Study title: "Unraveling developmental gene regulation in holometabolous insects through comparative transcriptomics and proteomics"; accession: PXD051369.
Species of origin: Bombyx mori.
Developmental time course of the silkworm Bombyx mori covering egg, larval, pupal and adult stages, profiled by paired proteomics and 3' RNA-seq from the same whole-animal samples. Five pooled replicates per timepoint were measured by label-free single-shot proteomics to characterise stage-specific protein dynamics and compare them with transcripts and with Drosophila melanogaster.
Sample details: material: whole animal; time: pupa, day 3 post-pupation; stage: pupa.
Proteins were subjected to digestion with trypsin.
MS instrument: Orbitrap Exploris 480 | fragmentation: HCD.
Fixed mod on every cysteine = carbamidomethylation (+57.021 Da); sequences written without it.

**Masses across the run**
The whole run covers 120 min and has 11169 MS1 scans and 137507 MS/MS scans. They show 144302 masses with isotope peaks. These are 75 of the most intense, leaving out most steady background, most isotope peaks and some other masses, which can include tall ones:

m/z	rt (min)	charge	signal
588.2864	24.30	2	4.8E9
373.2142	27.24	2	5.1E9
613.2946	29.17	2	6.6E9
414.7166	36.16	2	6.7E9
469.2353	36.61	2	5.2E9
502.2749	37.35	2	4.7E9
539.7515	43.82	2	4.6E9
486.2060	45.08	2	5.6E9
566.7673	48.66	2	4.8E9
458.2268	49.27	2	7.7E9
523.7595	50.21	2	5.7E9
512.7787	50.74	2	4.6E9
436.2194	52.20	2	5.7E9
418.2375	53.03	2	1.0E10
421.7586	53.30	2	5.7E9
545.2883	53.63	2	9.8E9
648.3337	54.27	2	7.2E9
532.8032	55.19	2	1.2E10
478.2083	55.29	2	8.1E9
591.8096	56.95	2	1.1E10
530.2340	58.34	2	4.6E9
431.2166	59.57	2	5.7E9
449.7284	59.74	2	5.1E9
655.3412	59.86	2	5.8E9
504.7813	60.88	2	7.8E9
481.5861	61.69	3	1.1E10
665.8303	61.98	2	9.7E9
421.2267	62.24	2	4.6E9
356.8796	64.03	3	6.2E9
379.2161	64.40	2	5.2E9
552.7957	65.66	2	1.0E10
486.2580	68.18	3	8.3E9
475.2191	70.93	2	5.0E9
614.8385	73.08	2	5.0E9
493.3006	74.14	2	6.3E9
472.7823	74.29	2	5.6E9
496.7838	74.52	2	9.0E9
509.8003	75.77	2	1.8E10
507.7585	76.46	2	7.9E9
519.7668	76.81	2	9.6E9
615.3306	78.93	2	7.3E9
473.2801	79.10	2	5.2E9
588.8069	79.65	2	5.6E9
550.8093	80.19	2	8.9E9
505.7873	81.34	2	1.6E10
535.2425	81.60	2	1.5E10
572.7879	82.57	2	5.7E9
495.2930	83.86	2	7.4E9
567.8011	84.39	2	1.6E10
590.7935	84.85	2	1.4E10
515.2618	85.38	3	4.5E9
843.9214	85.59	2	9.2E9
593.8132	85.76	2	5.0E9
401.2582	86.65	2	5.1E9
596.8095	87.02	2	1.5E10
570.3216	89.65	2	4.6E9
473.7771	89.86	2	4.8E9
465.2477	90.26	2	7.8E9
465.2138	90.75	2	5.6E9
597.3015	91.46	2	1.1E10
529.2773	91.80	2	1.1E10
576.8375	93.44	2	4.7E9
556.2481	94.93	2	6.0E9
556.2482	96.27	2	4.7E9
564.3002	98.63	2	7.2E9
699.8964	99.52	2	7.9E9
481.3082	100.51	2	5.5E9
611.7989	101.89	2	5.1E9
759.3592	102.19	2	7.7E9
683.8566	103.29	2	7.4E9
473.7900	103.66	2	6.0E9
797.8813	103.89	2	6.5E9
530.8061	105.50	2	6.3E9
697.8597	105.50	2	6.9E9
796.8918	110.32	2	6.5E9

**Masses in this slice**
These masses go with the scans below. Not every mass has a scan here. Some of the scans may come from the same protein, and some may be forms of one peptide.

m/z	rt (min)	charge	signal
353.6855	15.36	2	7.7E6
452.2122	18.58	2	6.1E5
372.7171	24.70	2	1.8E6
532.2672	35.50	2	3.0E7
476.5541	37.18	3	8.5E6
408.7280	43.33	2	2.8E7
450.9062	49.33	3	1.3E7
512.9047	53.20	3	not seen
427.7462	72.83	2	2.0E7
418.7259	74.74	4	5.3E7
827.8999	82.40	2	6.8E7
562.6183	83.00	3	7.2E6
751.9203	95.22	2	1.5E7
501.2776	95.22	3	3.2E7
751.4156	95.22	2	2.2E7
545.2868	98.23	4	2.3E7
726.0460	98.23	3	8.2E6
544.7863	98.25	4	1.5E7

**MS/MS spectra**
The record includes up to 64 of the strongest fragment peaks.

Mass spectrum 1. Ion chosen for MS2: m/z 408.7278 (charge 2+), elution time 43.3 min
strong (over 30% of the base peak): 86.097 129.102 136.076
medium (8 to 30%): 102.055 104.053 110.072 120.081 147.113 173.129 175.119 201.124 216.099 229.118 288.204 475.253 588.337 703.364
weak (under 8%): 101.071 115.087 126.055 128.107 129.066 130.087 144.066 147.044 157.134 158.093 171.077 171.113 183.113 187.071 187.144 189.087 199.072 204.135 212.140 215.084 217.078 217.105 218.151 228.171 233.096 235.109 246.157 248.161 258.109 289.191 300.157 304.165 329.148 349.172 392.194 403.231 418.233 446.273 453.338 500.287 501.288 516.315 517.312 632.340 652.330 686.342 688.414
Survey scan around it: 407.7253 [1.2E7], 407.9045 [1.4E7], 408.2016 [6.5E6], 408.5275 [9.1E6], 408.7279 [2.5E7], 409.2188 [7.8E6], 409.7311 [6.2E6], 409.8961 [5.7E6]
Candidate sequences: {"IDIGEAAK": 0.99}
Source protein: PIPK domain-containing protein (A0A8R2R8L8)
Ions assigned:
y1+	147.113
y2+	218.151
y3+	289.191
y4+	418.233
y5+	475.253
y6+	588.337
y7+	703.364
b2+	229.118
y1-H2O+	129.102
y1-NH3+	130.087
y7-NH3+	686.342
b7-H2O+	652.330
a2+	201.124
internal IG	171.113
internal GE	187.071
internal GEA	258.109
internal IGE	300.157
internal GEAA	329.148
imm. L/I	86.097
imm. E	102.055

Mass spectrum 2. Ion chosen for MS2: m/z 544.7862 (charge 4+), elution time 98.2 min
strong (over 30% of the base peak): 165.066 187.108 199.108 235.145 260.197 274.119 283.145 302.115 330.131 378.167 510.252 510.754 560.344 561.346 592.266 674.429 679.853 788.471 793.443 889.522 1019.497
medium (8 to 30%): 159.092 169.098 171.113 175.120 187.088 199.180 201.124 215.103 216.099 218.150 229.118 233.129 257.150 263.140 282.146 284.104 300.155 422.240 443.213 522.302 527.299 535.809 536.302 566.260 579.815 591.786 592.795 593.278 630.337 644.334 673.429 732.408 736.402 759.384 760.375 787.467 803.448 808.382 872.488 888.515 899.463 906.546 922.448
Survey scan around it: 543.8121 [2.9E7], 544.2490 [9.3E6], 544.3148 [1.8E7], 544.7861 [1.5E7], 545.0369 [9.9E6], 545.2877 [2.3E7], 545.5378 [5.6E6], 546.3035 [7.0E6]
Candidate sequences: {"YVDVDLLAEDHLKEEFLK": 0.99}
Source protein: Glutathione S-transferase 1 (692684, Q86PP4)
Ions assigned:
y2+	260.197
y4+	536.302
y6+	793.443
y7+	906.546
y8++	522.302
y9++	579.815
y10++	644.334
y11++	679.853
y12++	736.402
b2+	263.140
b3+	378.167
b5+	592.266
y7-H2O+	888.515
a2+	235.145
internal DVD	330.131
internal DVDL	443.213

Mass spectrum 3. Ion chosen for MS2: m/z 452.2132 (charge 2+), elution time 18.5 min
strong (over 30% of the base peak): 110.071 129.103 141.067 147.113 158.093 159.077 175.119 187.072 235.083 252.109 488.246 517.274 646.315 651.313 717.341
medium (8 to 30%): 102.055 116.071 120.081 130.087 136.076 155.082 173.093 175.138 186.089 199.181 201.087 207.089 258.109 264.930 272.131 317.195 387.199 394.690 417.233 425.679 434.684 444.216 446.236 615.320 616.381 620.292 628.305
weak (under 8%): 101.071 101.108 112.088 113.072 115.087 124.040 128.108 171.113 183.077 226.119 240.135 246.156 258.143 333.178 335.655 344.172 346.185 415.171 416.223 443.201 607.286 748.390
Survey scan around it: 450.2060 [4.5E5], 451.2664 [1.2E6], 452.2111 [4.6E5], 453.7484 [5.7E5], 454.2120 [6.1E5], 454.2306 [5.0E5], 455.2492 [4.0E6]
Candidate sequences: {"GEAEAEAAR": 0.99}
Source protein: PIPK domain-containing protein (A0A8R2R8L8)
Ions assigned:
y1+	175.119
y2+	246.156
y3+	317.195
y4+	446.236
y5+	517.274
y6+	646.315
b2+	187.072
b3+	258.109
y1-NH3+	158.093
y6-H2O+	628.305
a2+	159.077
imm. E	102.055
imm. R-NH3	112.088

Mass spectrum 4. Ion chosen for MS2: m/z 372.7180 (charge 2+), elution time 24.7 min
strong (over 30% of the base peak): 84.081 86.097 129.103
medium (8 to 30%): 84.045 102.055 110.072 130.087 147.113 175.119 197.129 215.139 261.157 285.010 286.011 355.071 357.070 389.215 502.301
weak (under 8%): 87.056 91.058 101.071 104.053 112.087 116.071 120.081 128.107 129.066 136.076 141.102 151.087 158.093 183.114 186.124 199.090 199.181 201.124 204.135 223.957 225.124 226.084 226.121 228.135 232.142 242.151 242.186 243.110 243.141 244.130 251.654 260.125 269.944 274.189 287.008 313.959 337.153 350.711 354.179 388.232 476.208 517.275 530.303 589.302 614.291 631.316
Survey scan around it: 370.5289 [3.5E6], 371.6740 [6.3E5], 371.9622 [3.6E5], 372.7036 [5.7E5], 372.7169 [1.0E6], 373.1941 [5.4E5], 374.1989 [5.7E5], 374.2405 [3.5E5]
Candidate sequences: unassigned

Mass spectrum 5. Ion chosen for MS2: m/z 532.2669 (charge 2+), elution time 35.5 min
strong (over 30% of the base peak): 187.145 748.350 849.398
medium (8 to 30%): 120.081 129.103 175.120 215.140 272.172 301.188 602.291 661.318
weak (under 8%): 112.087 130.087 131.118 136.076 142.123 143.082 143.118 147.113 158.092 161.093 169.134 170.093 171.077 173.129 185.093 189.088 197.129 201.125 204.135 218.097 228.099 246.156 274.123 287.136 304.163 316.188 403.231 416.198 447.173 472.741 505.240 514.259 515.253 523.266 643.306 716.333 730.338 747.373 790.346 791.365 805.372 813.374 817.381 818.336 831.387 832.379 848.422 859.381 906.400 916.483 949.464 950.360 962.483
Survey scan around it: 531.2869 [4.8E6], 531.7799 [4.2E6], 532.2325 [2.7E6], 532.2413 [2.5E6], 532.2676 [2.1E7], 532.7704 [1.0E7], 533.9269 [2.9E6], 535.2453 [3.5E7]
Candidate sequences: {"TLTSEEVER": 0.99}
Source protein: PIPK domain-containing protein (A0A8R2R8L8)
Ions assigned:
y1+	175.120
y2+	304.163
y3+	403.231
y5+	661.318
y6+	748.350
y7+	849.398
y8+	962.483
b2+	215.140
b3+	316.188
y1-NH3+	158.092
y2-NH3+	287.136
y4-NH3+	515.253
y5-H2O+	643.306
y6-H2O+	730.338
y7-H2O+	831.387
y7-NH3+	832.379
y7-H2O++	416.198
y8-H2O++	472.741
b2-H2O+	197.129
a2+	187.145
parent-H2O++	523.266
internal TS-CO	161.093
internal TS-H2O	171.077
internal TS	189.088
internal TSEE	447.173
imm. R-NH3	112.087

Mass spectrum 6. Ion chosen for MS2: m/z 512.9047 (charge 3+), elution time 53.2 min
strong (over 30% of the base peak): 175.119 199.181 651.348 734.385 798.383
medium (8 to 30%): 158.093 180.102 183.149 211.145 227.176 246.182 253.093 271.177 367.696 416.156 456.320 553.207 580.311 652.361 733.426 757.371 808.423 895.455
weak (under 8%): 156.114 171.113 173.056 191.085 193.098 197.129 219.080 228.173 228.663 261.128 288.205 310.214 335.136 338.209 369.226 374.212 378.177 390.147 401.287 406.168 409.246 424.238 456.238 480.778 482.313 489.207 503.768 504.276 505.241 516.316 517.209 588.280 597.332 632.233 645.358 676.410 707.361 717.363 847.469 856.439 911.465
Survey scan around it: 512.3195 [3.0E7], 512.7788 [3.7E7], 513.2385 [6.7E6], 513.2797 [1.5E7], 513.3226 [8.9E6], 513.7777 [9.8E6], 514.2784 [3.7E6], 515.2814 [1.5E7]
Candidate sequences: unknown
Part of the spectrum fits: LIM(ox)AGNYVK/2 at m/z 512.78, with b2+ 227.176, y2+ 246.182, b3+ 374.212, y3+ 409.246, y5+ 580.311, y6+ 651.348, y7+ 798.383, y8+ 911.465

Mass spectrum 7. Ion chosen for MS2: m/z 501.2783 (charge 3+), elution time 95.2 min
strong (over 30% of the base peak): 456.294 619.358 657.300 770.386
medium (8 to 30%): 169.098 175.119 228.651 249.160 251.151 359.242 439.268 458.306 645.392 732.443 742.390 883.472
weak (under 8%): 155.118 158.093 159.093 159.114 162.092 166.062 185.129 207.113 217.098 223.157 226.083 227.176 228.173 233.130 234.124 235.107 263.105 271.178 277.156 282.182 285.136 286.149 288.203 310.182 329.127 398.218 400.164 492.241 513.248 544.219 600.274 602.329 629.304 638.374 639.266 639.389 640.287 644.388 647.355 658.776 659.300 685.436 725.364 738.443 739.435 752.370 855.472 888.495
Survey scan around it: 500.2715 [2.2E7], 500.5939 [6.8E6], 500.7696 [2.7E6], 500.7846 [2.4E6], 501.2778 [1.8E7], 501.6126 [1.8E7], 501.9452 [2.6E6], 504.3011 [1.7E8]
Candidate sequences: {"LHFDSGILYPALR": 0.99}
Source protein: Glutathione S-transferase 1 (692684, Q86PP4)
Ions assigned:
y1+	175.119
y2+	288.203
y3+	359.242
y4+	456.294
y4++	228.651
y5+	619.358
y5++	310.182
y6+	732.443
b2+	251.151
b3+	398.218
b4+	513.248
b5+	600.274
b6+	657.300
b7+	770.386
b8+	883.472
y1-NH3+	158.093
y2-NH3+	271.178
y4-NH3+	439.268
y5-NH3+	602.329
b7-H2O+	752.370
a2+	223.157
a6+	629.304
a7+	742.390
a8+	855.472
internal PA	169.098
internal AL	185.129
internal IL	227.176
internal FD-CO	235.107
internal LY-CO	249.160
internal FD	263.105
internal LY	277.156
internal PAL	282.182
internal HF	285.136
internal HFD	400.164

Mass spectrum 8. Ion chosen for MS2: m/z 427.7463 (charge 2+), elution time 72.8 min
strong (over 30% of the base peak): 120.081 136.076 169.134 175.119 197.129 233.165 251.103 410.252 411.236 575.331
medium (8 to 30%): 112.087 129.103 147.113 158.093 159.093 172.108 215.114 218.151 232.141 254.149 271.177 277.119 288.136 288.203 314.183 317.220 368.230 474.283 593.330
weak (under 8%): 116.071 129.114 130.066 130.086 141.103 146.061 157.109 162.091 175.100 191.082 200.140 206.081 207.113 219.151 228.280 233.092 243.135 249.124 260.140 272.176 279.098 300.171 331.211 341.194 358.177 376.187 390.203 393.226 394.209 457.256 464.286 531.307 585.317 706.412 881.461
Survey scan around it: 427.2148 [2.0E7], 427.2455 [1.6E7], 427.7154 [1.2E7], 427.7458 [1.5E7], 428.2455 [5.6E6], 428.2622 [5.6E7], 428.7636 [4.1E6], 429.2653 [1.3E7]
Candidate sequences: {"FIEFVAK isolated at M+1": 0.95}
Source protein: PIPK domain-containing protein (A0A8R2R8L8)
Ions assigned:
y1+	147.113
y2+	218.151
y3+	317.220
y4+	464.286
y5+	593.330
y6+	706.412
b3+	390.203
y1-H2O+	129.103
y1-NH3+	130.086
y2-H2O+	200.140
a2+	233.165
imm. F	120.081

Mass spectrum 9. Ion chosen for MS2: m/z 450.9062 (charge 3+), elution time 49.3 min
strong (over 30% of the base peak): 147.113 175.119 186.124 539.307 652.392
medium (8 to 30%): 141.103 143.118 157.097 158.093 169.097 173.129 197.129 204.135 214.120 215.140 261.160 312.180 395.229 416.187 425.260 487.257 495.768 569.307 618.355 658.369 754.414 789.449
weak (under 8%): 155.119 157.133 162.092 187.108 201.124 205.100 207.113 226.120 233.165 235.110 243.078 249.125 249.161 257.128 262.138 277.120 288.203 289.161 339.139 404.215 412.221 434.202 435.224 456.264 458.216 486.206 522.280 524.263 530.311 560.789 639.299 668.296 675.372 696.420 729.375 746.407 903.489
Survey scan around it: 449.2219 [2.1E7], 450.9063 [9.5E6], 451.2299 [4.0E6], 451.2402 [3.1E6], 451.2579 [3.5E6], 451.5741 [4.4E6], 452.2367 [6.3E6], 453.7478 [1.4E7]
Candidate sequences: {"NVFSNHLNIHR": 0.99}
Source protein: PIPK domain-containing protein (A0A8R2R8L8)
Ions assigned:
y1+	175.119
y2+	312.180
y3+	425.260
y4+	539.307
y5+	652.392
y6+	789.449
y6++	395.229
y7+	903.489
y8++	495.768
y9++	569.307
b2+	214.120
y1-NH3+	158.093
y4-NH3+	522.280
y8-NH3++	487.257
y9-NH3++	560.789
a2+	186.124
internal FS-CO	207.113
internal FS	235.110

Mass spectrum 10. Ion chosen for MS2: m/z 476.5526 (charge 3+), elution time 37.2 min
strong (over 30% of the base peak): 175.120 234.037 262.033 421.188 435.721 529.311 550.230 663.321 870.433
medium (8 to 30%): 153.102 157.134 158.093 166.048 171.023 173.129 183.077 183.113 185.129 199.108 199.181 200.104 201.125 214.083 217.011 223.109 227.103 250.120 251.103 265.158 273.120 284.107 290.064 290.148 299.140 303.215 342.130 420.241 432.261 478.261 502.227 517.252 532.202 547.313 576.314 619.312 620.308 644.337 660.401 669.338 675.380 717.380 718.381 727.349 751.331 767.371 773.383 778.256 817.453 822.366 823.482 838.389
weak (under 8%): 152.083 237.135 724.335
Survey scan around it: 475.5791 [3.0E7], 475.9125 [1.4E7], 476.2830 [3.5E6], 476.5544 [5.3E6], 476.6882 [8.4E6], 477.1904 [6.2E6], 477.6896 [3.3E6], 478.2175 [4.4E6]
Candidate sequences: {"GSSYYPEDPEKR": 0.99}
Source protein: Glutathione S-transferase 1 (692684, Q86PP4)
Ions assigned:
y1+	175.120
y2+	303.215
y3+	432.261
y4+	529.311
y4++	265.158
y5+	644.337
y6+	773.383
y7+	870.433
y7++	435.721
y8++	517.252
y1-NH3+	158.093
b3-H2O+	214.083
internal PED	342.130

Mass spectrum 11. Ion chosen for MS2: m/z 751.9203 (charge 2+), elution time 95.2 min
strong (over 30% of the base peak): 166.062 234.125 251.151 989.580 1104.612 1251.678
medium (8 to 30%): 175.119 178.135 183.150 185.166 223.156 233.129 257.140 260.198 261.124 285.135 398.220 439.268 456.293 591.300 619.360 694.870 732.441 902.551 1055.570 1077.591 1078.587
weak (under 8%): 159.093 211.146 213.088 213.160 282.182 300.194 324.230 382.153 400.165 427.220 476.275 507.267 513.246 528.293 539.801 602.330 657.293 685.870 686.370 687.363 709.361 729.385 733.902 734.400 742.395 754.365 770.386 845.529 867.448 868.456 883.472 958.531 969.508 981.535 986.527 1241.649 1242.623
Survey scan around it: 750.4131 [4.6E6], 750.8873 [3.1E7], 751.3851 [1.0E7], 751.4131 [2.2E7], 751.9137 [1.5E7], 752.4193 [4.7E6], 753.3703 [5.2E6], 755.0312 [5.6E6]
Candidate sequences: {"LHFDSGILYPALR isolated at M+1": 0.90}
Source protein: Glutathione S-transferase 1 (692684, Q86PP4)
Ions assigned:
y1+	175.119
y4+	456.293
y5+	619.360
y6+	732.441
y7+	845.529
y8+	902.551
y9+	989.580
y10+	1104.612
y11+	1251.678
y12++	694.870
b2+	251.151
b3+	398.220
b4+	513.246
b6+	657.293
b7+	770.386
b8+	883.472
y4-NH3+	439.268
y5-NH3+	602.330
y12-H2O++	685.870
a2+	223.156
a7+	742.395
internal YP-CO	233.129
internal HF-CO	257.140
internal YP	261.124
internal PAL	282.182
internal HF	285.135
internal HFD	400.165
y12-H2O++ 13C	686.370

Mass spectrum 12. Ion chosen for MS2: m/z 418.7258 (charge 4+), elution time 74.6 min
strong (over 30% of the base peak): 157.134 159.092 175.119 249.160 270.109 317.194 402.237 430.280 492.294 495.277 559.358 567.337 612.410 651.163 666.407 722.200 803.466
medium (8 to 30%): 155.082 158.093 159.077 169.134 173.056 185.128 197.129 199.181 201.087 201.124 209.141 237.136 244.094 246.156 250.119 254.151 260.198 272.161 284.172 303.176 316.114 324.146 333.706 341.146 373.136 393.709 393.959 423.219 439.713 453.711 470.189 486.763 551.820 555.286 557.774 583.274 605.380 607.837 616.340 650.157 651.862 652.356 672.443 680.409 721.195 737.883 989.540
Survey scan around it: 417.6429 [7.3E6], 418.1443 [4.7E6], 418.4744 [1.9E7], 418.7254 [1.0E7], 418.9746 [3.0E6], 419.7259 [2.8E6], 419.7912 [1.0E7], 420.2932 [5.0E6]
Candidate sequences: {"VPGDAELWHVHLAAR isolated at M+1": 0.90}
Ions assigned:
y1+	175.119
y2+	246.156
y3+	317.194
y4+	430.280
y5+	567.337
y5++	284.172
y6+	666.407
y6++	333.706
y7+	803.466
y7++	402.237
y8+	989.540
y8++	495.277
y9++	551.820
y10++	616.340
y11++	651.862
y13++	737.883
y14++++	393.709
b2+	197.129
b3+	254.151
y1-NH3+	158.093
y8-NH3++	486.763
a2+	169.134
internal PG	155.082
internal LA-CO	157.134
internal GD	173.056
internal LA	185.128
internal AE	201.087
internal HV-CO	209.141
internal HV	237.136
internal GDA	244.094
internal PGD	270.109
internal DAE	316.114
internal WH	324.146
internal PGDA	341.146
internal GDAE	373.136
internal PGDAE	470.189
internal PGDAEL	583.274
imm. W	159.092
y14++++ 13C	393.959

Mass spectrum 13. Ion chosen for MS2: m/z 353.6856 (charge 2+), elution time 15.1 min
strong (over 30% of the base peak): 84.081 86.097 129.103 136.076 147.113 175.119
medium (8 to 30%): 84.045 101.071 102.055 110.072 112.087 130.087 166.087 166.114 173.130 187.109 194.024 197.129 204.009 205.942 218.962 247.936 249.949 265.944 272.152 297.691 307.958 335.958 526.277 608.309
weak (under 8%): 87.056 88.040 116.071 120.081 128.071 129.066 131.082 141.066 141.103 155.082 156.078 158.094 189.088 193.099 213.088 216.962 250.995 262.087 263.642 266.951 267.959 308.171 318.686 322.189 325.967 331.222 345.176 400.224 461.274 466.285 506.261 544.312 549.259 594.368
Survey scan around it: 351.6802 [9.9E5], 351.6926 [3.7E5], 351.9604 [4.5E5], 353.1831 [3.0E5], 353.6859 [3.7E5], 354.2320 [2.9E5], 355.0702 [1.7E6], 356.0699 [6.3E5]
Candidate sequences: not identified

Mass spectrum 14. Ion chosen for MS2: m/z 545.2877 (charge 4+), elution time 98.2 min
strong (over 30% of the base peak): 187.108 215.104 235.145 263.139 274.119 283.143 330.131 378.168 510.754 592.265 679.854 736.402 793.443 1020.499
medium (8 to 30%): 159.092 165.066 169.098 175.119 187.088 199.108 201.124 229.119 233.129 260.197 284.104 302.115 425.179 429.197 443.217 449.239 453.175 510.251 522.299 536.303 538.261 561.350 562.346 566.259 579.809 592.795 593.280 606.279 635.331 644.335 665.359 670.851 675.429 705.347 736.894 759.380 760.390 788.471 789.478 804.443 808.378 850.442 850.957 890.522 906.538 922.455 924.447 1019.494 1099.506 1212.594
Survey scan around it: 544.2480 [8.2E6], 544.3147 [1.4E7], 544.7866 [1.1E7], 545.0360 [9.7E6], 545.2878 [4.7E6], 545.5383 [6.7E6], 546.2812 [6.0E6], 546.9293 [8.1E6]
Candidate sequences: {"YVDVDLLAEDHLKEEFLK isolated at M+2": 0.99}
Source protein: Glutathione S-transferase 1 (692684, Q86PP4)
Ions assigned:
y2+	260.197
y4+	536.303
y5+	665.359
y6+	793.443
y7+	906.538
y8++	522.299
y9++	579.809
y10++	644.335
y11++	679.854
y12++	736.402
y14++	850.442
b2+	263.139
b3+	378.168
b5+	592.265
b6+	705.347
y10-H2O++	635.331
y11-H2O++	670.851
a2+	235.145
internal DVD	330.131
internal VDVD	429.197
internal DVDL	443.217
internal AEDH	453.175

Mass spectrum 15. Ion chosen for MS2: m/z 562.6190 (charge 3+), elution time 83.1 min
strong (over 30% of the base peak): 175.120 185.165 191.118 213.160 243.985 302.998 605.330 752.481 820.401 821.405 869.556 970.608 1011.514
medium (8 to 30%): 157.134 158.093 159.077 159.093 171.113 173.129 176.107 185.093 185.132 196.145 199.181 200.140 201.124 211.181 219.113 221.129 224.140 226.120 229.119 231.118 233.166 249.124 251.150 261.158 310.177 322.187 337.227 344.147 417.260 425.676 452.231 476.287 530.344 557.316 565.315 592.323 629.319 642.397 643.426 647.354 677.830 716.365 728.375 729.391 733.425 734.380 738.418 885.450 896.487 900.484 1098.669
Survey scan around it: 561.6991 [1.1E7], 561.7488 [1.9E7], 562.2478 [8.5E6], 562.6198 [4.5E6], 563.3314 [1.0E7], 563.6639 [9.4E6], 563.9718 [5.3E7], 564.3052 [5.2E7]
Candidate sequences: {"FAIDDLDYKESLTR": 0.99}
Source protein: PIPK domain-containing protein (A0A8R2R8L8)
Ions assigned:
y1+	175.120
y4+	476.287
y5+	605.330
y6+	733.425
y7+	896.487
y8+	1011.514
y11++	677.830
y12++	734.380
b2+	219.113
y1-NH3+	158.093
a2+	191.118
internal IDD	344.147

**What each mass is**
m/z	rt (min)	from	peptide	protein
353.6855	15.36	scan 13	unlabelled	-
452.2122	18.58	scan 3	GEAEAEAAR	PIPK domain-containing protein (A0A8R2R8L8)
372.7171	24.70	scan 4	unlabelled	-
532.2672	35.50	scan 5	TLTSEEVER	PIPK domain-containing protein (A0A8R2R8L8)
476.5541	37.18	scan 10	GSSYYPEDPEKR	Glutathione S-transferase 1 (Q86PP4)
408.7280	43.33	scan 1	IDIGEAAK	PIPK domain-containing protein (A0A8R2R8L8)
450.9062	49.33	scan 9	NVFSNHLNIHR	PIPK domain-containing protein (A0A8R2R8L8)
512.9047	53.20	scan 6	unlabelled	-
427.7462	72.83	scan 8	FIEFVAK isolated at M+1	PIPK domain-containing protein (A0A8R2R8L8)
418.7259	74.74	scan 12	VPGDAELWHVHLAAR isolated at M+1	-
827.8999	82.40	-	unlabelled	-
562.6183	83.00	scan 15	FAIDDLDYKESLTR	PIPK domain-containing protein (A0A8R2R8L8)
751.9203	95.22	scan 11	LHFDSGILYPALR isolated at M+1	Glutathione S-transferase 1 (Q86PP4)
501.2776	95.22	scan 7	LHFDSGILYPALR	Glutathione S-transferase 1 (Q86PP4)
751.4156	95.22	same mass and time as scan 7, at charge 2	LHFDSGILYPALR	Glutathione S-transferase 1 (Q86PP4)
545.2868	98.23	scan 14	YVDVDLLAEDHLKEEFLK isolated at M+2	Glutathione S-transferase 1 (Q86PP4)
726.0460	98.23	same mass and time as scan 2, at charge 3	YVDVDLLAEDHLKEEFLK	Glutathione S-transferase 1 (Q86PP4)
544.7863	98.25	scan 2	YVDVDLLAEDHLKEEFLK	Glutathione S-transferase 1 (Q86PP4)

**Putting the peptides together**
- Scans 1, 3, 5, 8, 9 and 15: 6 peptides of PIPK domain-containing protein (A0A8R2R8L8). These scans cover residues 100-113, 197-205, 249-259, 296-303, 337-345 and 460-466 of its 471 residues.
- Scans 2, 7, 10, 11 and 14: 3 peptides of Glutathione S-transferase 1 (692684, Q86PP4). These scans cover residues 31-48, 82-93 and 100-112 of its 222 residues.